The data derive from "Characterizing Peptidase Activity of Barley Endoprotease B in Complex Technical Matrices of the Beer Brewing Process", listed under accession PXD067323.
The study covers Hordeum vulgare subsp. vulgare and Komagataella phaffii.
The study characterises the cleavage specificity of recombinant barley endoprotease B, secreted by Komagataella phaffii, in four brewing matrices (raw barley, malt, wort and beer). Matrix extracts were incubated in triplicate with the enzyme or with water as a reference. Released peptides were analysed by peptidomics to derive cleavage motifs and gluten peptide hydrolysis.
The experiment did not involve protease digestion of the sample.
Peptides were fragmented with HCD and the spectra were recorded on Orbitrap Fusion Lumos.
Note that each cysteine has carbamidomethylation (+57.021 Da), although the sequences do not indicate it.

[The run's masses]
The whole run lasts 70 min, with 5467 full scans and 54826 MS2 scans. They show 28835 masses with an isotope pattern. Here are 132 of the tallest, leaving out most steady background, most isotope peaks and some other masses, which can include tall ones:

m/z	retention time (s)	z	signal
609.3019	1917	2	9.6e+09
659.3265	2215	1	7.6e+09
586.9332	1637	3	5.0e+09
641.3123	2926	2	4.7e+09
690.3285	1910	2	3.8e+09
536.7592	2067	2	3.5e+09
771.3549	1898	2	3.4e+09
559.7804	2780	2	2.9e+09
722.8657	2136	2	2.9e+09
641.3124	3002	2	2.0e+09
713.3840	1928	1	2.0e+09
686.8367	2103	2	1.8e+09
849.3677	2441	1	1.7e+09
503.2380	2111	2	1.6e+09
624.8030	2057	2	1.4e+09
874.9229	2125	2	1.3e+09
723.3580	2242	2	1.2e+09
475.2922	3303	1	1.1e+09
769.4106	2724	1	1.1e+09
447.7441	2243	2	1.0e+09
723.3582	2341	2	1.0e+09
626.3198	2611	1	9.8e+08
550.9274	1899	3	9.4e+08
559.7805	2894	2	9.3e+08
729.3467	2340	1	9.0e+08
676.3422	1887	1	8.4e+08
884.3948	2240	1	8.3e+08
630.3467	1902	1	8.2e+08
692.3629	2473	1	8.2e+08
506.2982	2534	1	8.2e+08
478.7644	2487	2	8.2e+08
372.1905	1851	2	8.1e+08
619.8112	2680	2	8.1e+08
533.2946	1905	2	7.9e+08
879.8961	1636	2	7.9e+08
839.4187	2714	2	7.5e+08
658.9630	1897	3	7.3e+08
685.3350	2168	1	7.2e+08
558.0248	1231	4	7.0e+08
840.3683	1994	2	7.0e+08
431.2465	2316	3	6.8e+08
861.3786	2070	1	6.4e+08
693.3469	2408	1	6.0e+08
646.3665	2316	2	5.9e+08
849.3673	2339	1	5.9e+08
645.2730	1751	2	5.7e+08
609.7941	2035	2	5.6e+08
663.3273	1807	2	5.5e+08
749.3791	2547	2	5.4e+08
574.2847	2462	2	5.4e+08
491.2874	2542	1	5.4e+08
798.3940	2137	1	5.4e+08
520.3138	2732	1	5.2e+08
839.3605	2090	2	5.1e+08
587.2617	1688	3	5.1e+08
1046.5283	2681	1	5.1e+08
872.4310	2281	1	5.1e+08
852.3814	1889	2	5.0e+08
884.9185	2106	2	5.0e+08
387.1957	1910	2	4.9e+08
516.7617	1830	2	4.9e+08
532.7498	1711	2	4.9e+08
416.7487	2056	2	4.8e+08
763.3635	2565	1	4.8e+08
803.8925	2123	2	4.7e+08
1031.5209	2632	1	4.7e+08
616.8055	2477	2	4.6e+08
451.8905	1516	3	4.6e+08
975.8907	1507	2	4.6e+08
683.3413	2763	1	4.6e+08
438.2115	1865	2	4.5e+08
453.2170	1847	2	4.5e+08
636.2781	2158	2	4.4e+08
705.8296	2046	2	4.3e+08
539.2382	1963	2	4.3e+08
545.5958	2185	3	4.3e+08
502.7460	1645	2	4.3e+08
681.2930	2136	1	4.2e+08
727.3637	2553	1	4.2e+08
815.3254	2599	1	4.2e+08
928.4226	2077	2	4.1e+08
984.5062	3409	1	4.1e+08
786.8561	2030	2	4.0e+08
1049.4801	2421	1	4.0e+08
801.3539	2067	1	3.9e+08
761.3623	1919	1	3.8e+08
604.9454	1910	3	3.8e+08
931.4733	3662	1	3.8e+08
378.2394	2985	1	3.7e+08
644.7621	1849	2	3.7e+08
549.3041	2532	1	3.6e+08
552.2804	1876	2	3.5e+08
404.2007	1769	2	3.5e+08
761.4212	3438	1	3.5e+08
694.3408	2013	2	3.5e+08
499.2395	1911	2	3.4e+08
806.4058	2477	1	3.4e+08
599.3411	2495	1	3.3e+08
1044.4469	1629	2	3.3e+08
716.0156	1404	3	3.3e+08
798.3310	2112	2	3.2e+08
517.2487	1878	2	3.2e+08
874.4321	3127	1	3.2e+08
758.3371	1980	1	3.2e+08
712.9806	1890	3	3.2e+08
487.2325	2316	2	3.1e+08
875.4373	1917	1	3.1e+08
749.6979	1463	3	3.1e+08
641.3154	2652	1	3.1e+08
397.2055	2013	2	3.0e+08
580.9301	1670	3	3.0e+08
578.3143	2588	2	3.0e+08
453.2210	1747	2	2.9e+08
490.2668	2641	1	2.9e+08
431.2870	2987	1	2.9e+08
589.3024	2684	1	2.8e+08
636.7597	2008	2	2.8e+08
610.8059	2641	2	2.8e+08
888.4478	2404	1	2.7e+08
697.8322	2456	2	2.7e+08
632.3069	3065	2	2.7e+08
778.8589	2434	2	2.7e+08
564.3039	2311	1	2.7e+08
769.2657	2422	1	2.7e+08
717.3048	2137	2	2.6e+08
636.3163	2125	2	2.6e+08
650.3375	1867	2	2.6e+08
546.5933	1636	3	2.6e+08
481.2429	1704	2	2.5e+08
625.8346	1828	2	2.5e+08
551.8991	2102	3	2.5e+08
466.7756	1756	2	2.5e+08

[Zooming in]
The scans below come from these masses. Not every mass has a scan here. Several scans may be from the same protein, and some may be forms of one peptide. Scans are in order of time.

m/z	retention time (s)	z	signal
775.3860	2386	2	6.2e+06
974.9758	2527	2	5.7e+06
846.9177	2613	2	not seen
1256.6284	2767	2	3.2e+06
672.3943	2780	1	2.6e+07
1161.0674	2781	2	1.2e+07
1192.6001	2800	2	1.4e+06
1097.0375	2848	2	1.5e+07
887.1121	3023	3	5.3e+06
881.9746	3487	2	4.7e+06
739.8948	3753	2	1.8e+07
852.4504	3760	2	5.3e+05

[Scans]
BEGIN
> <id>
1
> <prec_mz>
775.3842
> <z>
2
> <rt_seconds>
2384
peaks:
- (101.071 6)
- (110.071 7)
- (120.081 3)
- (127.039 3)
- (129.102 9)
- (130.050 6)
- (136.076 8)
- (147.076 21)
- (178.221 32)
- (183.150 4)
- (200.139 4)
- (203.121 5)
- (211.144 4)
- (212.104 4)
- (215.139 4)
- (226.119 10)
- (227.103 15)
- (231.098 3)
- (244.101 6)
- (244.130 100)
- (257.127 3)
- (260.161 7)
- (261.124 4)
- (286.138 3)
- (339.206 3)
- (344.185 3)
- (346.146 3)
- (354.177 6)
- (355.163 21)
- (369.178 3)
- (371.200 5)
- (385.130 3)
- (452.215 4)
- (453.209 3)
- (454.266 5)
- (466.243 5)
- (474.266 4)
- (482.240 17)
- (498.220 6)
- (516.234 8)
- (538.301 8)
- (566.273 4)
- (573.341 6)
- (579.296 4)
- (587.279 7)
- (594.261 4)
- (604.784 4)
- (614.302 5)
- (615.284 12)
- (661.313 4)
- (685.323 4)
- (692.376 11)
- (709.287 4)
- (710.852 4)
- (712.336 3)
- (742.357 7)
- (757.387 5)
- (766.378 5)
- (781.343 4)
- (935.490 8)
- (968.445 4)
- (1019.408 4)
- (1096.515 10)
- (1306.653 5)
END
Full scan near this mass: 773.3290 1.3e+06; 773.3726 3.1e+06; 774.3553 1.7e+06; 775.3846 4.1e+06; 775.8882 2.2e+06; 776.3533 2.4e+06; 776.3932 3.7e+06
Fragment annotation: 101.071 = immonium Q; 130.050 = y1-17; 136.076 = immonium Y; 147.076 = y1; 183.150 = internal PL-28; 211.144 = internal PL; 226.119 = y2-18; 227.103 = b2; 244.130 = y2; 257.127 = internal QQ; 261.124 = internal PY; 354.177 = internal PQQ; 355.163 = b3; 452.215 = b4; 454.266 = y4; 482.240 = internal PQQQ; 615.284 = b5; 692.376 = internal PQQQPL; 712.336 = b6; 742.357 = internal PYPQQQ; 766.378 = prec-18^2+; 935.490 = y8; 968.445 = b8; 1096.515 = b9; 1306.653 = b11
Matches:
1. PEQPYPQQQPLPQ: near certain

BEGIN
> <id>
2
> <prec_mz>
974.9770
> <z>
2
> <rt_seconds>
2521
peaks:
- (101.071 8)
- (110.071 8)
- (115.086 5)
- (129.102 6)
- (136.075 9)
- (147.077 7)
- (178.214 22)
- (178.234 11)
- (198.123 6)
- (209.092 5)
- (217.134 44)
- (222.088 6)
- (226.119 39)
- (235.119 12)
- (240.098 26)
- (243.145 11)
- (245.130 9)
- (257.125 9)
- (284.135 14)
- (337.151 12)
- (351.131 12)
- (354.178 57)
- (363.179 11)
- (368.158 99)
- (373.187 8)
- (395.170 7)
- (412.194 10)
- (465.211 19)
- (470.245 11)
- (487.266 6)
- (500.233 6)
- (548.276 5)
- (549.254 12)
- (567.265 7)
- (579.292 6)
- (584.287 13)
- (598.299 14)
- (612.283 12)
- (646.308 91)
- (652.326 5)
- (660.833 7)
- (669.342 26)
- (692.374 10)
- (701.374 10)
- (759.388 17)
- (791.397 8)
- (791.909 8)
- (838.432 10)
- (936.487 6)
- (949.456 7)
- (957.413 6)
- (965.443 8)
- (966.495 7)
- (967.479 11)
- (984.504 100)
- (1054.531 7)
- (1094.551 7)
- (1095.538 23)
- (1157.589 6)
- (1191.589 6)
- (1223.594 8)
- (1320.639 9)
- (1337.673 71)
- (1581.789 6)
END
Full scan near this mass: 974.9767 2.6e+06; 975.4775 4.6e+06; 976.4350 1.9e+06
Fragment annotation: 101.071 = immonium Q; 110.071 = immonium H; 147.077 = y1; 198.123 = internal QP-28; 217.134 = internal PF-28; 222.088 = b2-18; 226.119 = internal QP; 235.119 = internal PH; 240.098 = b2; 245.130 = internal PF; 257.125 = internal QQ; 284.135 = y2; 351.131 = b3-17; 354.178 = internal QQP; 363.179 = internal PHQ; 368.158 = b3; 373.187 = internal QPF; 395.170 = y3-17; 412.194 = y3; 465.211 = b4; 470.245 = internal QPFP; 548.276 = y9-17^2+; 549.254 = y4; 579.292 = internal PQQPQ; 584.287 = a5; 598.299 = internal PFPQQ; 612.283 = b5; 646.308 = y5; 660.833 = y11-17^2+; 669.342 = y11^2+; 692.374 = internal PQQPQL; 701.374 = internal PQLPHQ; 759.388 = y6; 791.397 = y13^2+; 965.443 = b8; 967.479 = y8-17; 984.504 = y8; 1095.538 = y9-17; 1223.594 = y10-17; 1320.639 = y11-17; 1337.673 = y11; 1581.789 = y13
Matches:
1. [Gln->pyro-Glu]-QQQPFPQQPQLPHQHQ: near certain

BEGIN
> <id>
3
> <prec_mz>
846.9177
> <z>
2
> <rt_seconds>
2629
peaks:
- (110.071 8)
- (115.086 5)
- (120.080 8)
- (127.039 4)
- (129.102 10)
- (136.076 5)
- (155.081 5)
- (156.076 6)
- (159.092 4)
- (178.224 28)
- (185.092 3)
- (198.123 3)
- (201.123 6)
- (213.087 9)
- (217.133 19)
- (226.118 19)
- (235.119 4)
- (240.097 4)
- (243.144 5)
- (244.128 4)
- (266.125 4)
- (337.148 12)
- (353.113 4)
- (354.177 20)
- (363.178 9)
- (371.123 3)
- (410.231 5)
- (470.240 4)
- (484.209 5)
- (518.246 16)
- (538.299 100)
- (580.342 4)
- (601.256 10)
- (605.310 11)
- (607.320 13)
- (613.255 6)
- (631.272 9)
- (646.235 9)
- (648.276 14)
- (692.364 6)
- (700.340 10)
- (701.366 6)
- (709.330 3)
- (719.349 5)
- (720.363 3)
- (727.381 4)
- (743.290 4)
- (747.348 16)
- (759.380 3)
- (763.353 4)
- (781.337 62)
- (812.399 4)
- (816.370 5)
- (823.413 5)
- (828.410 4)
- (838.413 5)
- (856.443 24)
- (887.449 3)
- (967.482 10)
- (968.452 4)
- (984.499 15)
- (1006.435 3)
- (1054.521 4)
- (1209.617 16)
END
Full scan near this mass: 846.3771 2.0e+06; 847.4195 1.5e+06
Compared with scan 2, the neutral mass is about 256.12 Da lighter. Shared peaks include that scan's b2. Moved by the same mass: scan 2's b8 to 709.330 (b6 here), y3 to 156.076 (y1 here).
Fragment annotation: 110.071 = immonium H; 120.080 = immonium F; 156.076 = y1; 240.097 = b2; 266.125 = y2-18; 337.148 = b3; 354.177 = internal PQQ; 363.178 = internal PHQ; 470.240 = internal QPFP; 518.246 = y4; 605.310 = y10^2+; 709.330 = b6; 759.380 = y6; 856.443 = y7; 967.482 = y8-17; 984.499 = y8; 1209.617 = y10
Matches:
1. [Gln->pyro-Glu]-QQPFPQQPQLPHQH: near certain

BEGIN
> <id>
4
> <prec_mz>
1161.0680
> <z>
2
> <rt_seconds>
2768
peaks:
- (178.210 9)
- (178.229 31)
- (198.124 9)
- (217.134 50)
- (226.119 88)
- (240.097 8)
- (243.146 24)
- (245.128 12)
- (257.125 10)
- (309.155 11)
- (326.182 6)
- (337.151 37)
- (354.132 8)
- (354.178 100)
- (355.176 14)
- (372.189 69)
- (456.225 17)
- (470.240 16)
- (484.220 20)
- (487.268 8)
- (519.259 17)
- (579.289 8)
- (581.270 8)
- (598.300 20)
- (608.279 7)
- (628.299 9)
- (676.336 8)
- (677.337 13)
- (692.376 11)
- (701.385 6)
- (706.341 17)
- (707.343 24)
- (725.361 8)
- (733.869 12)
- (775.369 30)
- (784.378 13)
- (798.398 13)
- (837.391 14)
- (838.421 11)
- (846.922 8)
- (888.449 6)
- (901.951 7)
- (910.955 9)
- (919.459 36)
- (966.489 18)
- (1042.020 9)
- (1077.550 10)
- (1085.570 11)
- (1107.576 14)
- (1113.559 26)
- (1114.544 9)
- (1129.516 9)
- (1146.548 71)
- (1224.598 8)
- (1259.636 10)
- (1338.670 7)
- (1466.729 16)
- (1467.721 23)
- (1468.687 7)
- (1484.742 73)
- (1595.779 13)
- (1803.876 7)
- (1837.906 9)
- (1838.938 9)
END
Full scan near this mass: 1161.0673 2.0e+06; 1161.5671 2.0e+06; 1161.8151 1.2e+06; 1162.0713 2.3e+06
Relative to scan 3, the neutral mass is about 628.30 Da heavier. Shared peaks include scan 3's b2 and b3. Shifted by that mass, divided by the ion's charge: scan 3's y1 to 784.378 (y6 here), y4 to 1146.548 (y9 here), y7 to 1484.742 (y12 here), y10 to 1837.906 (y15 here), y10^2+ to 919.459 (y15^2+ here).
Fragment annotation: 240.097 = b2; 257.125 = y2-18; 309.155 = a3; 337.151 = b3; 354.178 = y3-18; 372.189 = y3; 456.225 = a4; 470.240 = internal QPFP; 484.220 = b4; 519.259 = y4; 579.289 = internal PQQPQ; 581.270 = b5; 598.300 = internal PFPQQ; 628.299 = internal PHQHQ; 692.376 = internal PQQPQL; 775.369 = internal PHQHQF; 784.378 = y6; 798.398 = y13-17^2+; 837.391 = b7; 901.951 = b15^2+; 910.955 = y15-17^2+; 919.459 = y15^2+; 1129.516 = y9-17; 1146.548 = y9; 1259.636 = y10; 1467.721 = y12-17; 1484.742 = y12; 1595.779 = y13-17; 1837.906 = y15
Matches:
1. [Gln->pyro-Glu]-QQPFPQQPQLPHQHQFPQQ: near certain

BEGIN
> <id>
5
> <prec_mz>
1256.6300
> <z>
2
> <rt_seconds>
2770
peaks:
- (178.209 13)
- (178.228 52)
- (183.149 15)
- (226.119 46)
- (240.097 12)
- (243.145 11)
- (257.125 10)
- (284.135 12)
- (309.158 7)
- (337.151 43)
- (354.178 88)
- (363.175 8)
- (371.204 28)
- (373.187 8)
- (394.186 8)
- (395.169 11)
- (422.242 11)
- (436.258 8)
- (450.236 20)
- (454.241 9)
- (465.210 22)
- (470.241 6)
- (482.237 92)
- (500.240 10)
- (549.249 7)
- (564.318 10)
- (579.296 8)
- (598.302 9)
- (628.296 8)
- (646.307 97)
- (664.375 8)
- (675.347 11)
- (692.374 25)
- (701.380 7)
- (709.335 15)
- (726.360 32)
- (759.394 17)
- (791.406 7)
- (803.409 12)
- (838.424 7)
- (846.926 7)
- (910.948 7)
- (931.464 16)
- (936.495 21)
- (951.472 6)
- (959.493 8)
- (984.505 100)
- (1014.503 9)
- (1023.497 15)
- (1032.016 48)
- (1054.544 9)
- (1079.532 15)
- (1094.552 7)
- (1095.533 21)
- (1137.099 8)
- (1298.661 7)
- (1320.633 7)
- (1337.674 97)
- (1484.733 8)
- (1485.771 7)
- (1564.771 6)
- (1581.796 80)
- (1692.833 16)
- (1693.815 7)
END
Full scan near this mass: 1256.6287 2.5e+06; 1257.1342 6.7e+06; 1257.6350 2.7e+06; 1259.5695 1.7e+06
Compared with scan 2, this peptide measures about 563.31 Da heavier. Shared peaks include that scan's y2, y4, y5, y6, y8, y11, y13 and y13^2+. Moved by the same mass: scan 2's b3 to 931.464 (b8 here).
Fragment annotation: 226.119 = internal QP; 240.097 = b2; 257.125 = internal QQ; 284.135 = y2; 309.158 = a3; 337.151 = b3; 354.178 = internal PQQ; 373.187 = internal QPF; 394.186 = y3-18; 395.169 = y3-17; 422.242 = a4; 436.258 = internal QPLP; 450.236 = b4; 470.241 = internal QPFP; 482.237 = internal PQQQ; 500.240 = internal PHQH; 549.249 = y4; 564.318 = internal PLPQQ; 598.302 = internal PFPQQ; 646.307 = y5; 675.347 = b6; 692.374 = internal PLPQQQ; 726.360 = internal PQQQPF; 759.394 = y6; 791.406 = y13^2+; 803.409 = b7; 846.926 = y14-17^2+; 910.948 = y15-17^2+; 931.464 = b8; 984.505 = y8; 1023.497 = y17-17^2+; 1032.016 = y17^2+; 1095.533 = y9-17; 1137.099 = y19^2+; 1320.633 = y11-17; 1337.674 = y11; 1484.733 = y12; 1564.771 = y13-17; 1581.796 = y13; 1692.833 = y14-17
Matches:
1. [Gln->pyro-Glu]-QQPLPQQQPFPQQPQLPHQHQ: near certain

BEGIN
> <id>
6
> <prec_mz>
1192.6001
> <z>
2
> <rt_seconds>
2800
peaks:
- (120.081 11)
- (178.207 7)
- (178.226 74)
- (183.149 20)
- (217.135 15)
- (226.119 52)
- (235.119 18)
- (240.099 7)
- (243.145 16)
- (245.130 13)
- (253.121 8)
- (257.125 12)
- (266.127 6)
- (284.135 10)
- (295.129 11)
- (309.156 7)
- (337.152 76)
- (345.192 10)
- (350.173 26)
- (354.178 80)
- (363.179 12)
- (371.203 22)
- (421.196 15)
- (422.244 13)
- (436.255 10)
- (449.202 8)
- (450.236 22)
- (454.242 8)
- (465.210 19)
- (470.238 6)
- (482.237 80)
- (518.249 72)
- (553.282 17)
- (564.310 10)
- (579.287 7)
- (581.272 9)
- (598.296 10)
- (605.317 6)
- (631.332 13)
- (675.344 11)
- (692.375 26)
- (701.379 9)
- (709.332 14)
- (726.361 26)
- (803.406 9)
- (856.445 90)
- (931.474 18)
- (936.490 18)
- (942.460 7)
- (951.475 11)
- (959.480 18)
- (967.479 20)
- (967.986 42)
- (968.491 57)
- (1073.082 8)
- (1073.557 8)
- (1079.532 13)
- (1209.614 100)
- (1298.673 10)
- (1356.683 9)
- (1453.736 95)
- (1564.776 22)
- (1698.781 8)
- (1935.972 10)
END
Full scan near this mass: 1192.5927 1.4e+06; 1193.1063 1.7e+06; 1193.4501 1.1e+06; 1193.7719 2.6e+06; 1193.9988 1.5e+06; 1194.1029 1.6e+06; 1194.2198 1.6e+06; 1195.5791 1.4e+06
Relative to scan 5, this peptide measures about 128.06 Da lighter. Recurring here: scan 5's b2, b3, b4, b6, b7 and b8. Moved by the same mass: scan 5's y4 to 421.196 (y3 here), y5 to 518.249 (y4 here), y6 to 631.332 (y5 here), y8 to 856.445 (y7 here), y11 to 1209.614 (y10 here).
Fragment annotation: 120.081 = immonium F; 217.135 = internal PF-28; 226.119 = internal QP; 235.119 = internal PH; 240.099 = b2; 245.130 = internal PF; 257.125 = internal QQ; 266.127 = y2-18; 284.135 = y2; 309.156 = a3; 337.152 = b3; 354.178 = internal PQQ; 363.179 = internal PHQ; 421.196 = y3; 422.244 = a4; 436.255 = internal QPLP; 450.236 = b4; 470.238 = internal QPFP; 482.237 = internal PQQQ; 518.249 = y4; 579.287 = internal PQQQP; 598.296 = internal PFPQQ; 605.317 = y10^2+; 631.332 = y5; 675.344 = b6; 692.375 = internal PLPQQQ; 701.379 = internal PQLPHQ; 726.361 = internal PQQQPF; 803.406 = b7; 856.445 = y7; 931.474 = b8; 959.480 = y16-17^2+; 967.479 = y8-17; 967.986 = y16^2+; 968.491 = y16^2+ isotope; 1209.614 = y10; 1356.683 = y11; 1453.736 = y12; 1564.776 = y13-17
Matches:
1. [Gln->pyro-Glu]-QQPLPQQQPFPQQPQLPHQH: near certain

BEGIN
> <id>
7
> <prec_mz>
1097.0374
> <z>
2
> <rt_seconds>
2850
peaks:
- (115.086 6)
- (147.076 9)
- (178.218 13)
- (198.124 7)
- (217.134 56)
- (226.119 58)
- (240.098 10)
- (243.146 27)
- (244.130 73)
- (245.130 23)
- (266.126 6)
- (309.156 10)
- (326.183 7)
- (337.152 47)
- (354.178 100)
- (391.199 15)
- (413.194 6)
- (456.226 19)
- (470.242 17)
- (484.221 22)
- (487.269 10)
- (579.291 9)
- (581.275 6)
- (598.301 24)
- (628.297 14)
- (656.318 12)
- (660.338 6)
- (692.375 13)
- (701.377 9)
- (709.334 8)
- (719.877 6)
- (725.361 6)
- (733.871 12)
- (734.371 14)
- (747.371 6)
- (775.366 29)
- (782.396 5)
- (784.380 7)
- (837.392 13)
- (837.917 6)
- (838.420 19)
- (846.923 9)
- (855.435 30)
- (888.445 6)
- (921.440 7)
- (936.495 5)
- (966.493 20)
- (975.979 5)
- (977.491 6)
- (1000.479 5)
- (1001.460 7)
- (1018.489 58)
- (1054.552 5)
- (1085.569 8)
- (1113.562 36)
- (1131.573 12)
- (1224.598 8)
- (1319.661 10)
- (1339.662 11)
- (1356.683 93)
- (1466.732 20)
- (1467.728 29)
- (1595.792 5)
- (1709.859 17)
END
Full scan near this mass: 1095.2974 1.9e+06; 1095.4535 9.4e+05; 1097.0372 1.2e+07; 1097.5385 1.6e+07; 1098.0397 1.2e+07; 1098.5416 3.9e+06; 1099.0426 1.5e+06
Compared with scan 4, this peptide measures about 128.06 Da lighter. The peaks in common include that scan's b2, b3, b4, b5 and b7. Moved by the same mass, divided by the ion's charge: that scan's b15^2+ to 837.917 (b14^2+ here), y3 to 244.130 (y2 here), y4 to 391.199 (y3 here), y6 to 656.318 (y5 here), y9 to 1018.489 (y8 here).
Fragment annotation: 147.076 = y1; 217.134 = internal PF-28; 226.119 = y2-18; 240.098 = b2; 244.130 = y2; 245.130 = internal PF; 266.126 = internal HQ; 309.156 = a3; 337.152 = b3; 354.178 = internal PQQ; 391.199 = y3; 413.194 = internal HQF; 456.226 = a4; 470.242 = internal QPFP; 484.221 = b4; 579.291 = internal PQQPQ; 581.275 = b5; 598.301 = internal PFPQQ; 628.297 = internal PHQHQ; 656.318 = y5; 692.375 = internal PQQPQL; 701.377 = internal PQLPHQ; 709.334 = b6; 775.366 = internal PHQHQF; 784.380 = y6; 837.392 = b7; 837.917 = b14^2+; 846.923 = y14-17^2+; 855.435 = y14^2+; 921.440 = y7; 977.491 = y16^2+; 1001.460 = y8-17; 1018.489 = y8; 1131.573 = y9; 1339.662 = y11-17; 1356.683 = y11; 1467.728 = y12-17; 1595.792 = y13-17; 1709.859 = y14
Matches:
1. [Gln->pyro-Glu]-QQPFPQQPQLPHQHQFPQ: near certain

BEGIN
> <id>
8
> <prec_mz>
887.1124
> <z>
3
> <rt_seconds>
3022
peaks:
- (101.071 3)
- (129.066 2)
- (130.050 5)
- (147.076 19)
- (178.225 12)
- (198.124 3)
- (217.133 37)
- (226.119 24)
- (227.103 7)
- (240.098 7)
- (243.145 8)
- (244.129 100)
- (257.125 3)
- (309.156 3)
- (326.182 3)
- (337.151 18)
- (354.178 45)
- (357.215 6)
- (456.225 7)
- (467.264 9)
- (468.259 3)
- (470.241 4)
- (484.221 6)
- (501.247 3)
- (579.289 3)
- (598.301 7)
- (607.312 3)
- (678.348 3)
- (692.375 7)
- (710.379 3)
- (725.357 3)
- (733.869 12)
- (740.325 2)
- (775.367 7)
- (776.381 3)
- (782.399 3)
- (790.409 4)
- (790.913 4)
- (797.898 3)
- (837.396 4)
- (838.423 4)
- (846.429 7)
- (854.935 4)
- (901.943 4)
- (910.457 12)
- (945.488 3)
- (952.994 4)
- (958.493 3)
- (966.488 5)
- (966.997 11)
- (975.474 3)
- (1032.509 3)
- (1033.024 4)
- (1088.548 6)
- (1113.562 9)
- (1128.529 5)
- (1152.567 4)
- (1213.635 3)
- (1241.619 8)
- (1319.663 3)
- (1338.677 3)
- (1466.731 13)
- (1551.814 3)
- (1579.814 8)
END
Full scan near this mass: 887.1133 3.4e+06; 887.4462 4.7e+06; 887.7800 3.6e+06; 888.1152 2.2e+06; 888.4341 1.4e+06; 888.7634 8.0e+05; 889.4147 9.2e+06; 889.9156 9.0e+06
Relative to scan 4, this peptide measures about 338.19 Da heavier. Recurring here: scan 4's b2, b3, b4, b7 and b15^2+. Shifted by that mass, divided by the ion's charge: that scan's y3 to 710.379 (y6 here), y15^2+ to 1088.548 (y18^2+ here).
Fragment annotation: 101.071 = immonium Q; 129.066 = y1-18; 130.050 = y1-17; 147.076 = y1; 226.119 = y2-18; 227.103 = y2-17; 240.098 = b2; 244.129 = y2; 309.156 = a3; 337.151 = b3; 354.178 = internal PQQ; 357.215 = y3; 456.225 = a4; 467.264 = y4-18; 470.241 = internal QPFP; 484.221 = b4; 501.247 = internal FPQQ; 579.289 = internal PQQPQ; 598.301 = internal PFPQQ; 692.375 = internal PQQPQL; 710.379 = y6; 775.367 = internal PHQHQF; 790.913 = y13-17^2+; 837.396 = b7; 854.935 = y14-17^2+; 901.943 = b15^2+; 975.474 = b16^2+; 1088.548 = y18^2+
Matches:
1. [Gln->pyro-Glu]-QQPFPQQPQLPHQHQFPQQLPQ: very likely

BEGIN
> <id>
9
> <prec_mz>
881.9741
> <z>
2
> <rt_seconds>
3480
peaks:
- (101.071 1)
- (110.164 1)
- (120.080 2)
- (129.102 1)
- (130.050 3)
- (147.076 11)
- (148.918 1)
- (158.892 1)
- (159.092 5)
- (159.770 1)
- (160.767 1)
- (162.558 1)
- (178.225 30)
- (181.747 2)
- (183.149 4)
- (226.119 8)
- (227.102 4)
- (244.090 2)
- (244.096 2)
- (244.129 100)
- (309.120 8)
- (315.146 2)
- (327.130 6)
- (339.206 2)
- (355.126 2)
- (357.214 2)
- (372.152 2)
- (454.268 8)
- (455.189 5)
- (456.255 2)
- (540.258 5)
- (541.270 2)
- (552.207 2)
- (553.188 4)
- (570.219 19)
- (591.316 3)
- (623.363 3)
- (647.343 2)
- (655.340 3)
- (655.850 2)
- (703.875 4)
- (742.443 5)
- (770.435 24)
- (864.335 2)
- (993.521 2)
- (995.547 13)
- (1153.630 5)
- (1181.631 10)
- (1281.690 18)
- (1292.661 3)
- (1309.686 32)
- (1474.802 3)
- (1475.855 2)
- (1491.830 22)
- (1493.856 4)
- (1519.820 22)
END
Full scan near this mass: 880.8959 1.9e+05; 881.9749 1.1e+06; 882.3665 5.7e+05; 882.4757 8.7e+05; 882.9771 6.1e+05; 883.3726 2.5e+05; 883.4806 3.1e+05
Fragment annotation: 101.071 = immonium Q; 120.080 = immonium F; 130.050 = y1-17; 147.076 = y1; 159.092 = immonium W; 226.119 = y2-18; 227.102 = y2-17; 244.129 = y2; 315.146 = internal QW; 339.206 = y3-18; 357.214 = y3; 454.268 = y4; 540.258 = internal PQWQ; 591.316 = b9^2+; 623.363 = b5; 655.340 = b10^2+; 703.875 = b11^2+; 742.443 = a6; 770.435 = b6; 993.521 = y8; 995.547 = b8; 1153.630 = a9; 1181.631 = b9; 1281.690 = a10; 1292.661 = b10-17; 1309.686 = b10; 1491.830 = a12; 1519.820 = b12
Matches:
1. RPQQLFPQWQPLPQ: near certain

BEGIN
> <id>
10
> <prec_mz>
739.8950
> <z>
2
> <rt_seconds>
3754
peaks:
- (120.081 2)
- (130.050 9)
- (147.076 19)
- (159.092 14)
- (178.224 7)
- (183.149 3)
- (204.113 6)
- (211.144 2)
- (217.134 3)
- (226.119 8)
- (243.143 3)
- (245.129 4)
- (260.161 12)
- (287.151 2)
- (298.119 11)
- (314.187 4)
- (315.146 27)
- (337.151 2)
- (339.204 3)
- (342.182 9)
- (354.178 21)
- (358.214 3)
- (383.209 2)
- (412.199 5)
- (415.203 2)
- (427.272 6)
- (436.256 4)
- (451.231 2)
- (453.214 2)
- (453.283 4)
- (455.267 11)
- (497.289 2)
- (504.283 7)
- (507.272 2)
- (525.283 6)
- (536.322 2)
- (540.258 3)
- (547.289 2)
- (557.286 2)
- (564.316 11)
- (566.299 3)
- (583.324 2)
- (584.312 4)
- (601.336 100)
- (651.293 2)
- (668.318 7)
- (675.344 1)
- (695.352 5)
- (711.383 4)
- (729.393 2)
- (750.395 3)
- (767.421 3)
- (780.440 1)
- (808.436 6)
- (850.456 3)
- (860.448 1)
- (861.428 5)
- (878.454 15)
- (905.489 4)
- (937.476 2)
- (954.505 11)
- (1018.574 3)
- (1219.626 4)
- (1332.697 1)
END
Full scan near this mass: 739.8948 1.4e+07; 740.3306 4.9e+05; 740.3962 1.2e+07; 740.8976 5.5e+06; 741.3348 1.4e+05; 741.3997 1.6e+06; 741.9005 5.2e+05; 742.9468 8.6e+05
Fragment annotation: 120.081 = immonium F; 130.050 = y1-17; 147.076 = y1; 159.092 = immonium W; 183.149 = internal PL-28; 211.144 = internal PL; 217.134 = internal PF-28; 226.119 = internal QP; 245.129 = internal PF; 260.161 = y2; 287.151 = a2; 298.119 = b2-17; 315.146 = b2; 339.204 = internal QPL; 342.182 = internal PPF; 354.178 = internal PQQ; 358.214 = internal PFL; 412.199 = b3; 436.256 = internal QPLP; 451.231 = internal PQQP; 455.267 = internal PPFL; 497.289 = a4; 504.283 = y4; 507.272 = b4-18; 525.283 = b4; 564.316 = internal PLPQQ; 584.312 = y5-17; 601.336 = y5; 695.352 = internal PQQPPF; 729.393 = y6; 750.395 = b6; 850.456 = a7; 860.448 = b7-18; 861.428 = b7-17; 878.454 = b7; 937.476 = y8-17; 954.505 = y8; 1219.626 = b10
Matches:
1. WQPLPQQPPFLQ: near certain

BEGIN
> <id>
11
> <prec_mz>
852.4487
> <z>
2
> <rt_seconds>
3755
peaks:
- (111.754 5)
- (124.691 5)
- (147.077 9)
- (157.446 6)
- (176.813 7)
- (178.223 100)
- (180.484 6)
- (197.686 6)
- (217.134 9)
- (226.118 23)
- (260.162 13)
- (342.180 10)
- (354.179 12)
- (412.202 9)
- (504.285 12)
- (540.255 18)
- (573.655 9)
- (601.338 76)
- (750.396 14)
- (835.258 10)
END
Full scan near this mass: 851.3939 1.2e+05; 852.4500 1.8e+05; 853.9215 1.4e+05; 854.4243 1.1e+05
Relative to scan 10, the neutral mass is about 225.11 Da heavier. Recurring here: that scan's y1, y2, y4 and y5. Shifted by that mass: scan 10's b2 to 540.255 (b4 here), b4 to 750.396 (b6 here).
Fragment annotation: 147.077 = y1; 226.118 = b2; 260.162 = y2; 342.180 = internal PPF; 354.179 = internal PQQ; 412.202 = b3; 504.285 = y4; 540.255 = b4; 601.338 = y5; 750.396 = b6
Matches:
1. PQWQPLPQQPPFLQ: near certain

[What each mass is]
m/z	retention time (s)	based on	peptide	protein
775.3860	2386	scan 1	PEQPYPQQQPLPQ	Bifunctional inhibitor/plant lipid transfer protein/seed storage helical domain-containing protein (A0A8I6W3I6)
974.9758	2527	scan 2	[Gln->pyro-Glu]-QQQPFPQQPQLPHQHQ	Bifunctional inhibitor/plant lipid transfer protein/seed storage helical domain-containing protein (A0A8I6W3I6)
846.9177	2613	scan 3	[Gln->pyro-Glu]-QQPFPQQPQLPHQH	Bifunctional inhibitor/plant lipid transfer protein/seed storage helical domain-containing protein (A0A8I6W3I6)
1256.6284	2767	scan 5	[Gln->pyro-Glu]-QQPLPQQQPFPQQPQLPHQHQ	Bifunctional inhibitor/plant lipid transfer protein/seed storage helical domain-containing protein (A0A8I6W3I6)
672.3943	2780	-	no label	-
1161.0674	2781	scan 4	[Gln->pyro-Glu]-QQPFPQQPQLPHQHQFPQQ	Bifunctional inhibitor/plant lipid transfer protein/seed storage helical domain-containing protein (A0A8I6W3I6)
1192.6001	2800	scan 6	[Gln->pyro-Glu]-QQPLPQQQPFPQQPQLPHQH	Bifunctional inhibitor/plant lipid transfer protein/seed storage helical domain-containing protein (A0A8I6W3I6)
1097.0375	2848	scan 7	[Gln->pyro-Glu]-QQPFPQQPQLPHQHQFPQ	Bifunctional inhibitor/plant lipid transfer protein/seed storage helical domain-containing protein (A0A8I6W3I6)
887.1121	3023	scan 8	[Gln->pyro-Glu]-QQPFPQQPQLPHQHQFPQQLPQ	Bifunctional inhibitor/plant lipid transfer protein/seed storage helical domain-containing protein (A0A8I6W3I6)
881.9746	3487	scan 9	RPQQLFPQWQPLPQ	Bifunctional inhibitor/plant lipid transfer protein/seed storage helical domain-containing protein (A0A8I6W3I6)
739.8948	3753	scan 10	WQPLPQQPPFLQ	Bifunctional inhibitor/plant lipid transfer protein/seed storage helical domain-containing protein (A0A8I6W3I6)
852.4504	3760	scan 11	PQWQPLPQQPPFLQ	Bifunctional inhibitor/plant lipid transfer protein/seed storage helical domain-containing protein (A0A8I6W3I6)

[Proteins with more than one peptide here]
- Scans 1, 2, 3, 4, 5, 6, 7, 8, 9, 10 and 11: 11 peptides of Bifunctional inhibitor/plant lipid transfer protein/seed storage helical domain-containing protein (A0A8I6W3I6, Hordeum vulgare). These scans cover residues 32-51 and 54-88 of its 274 residues.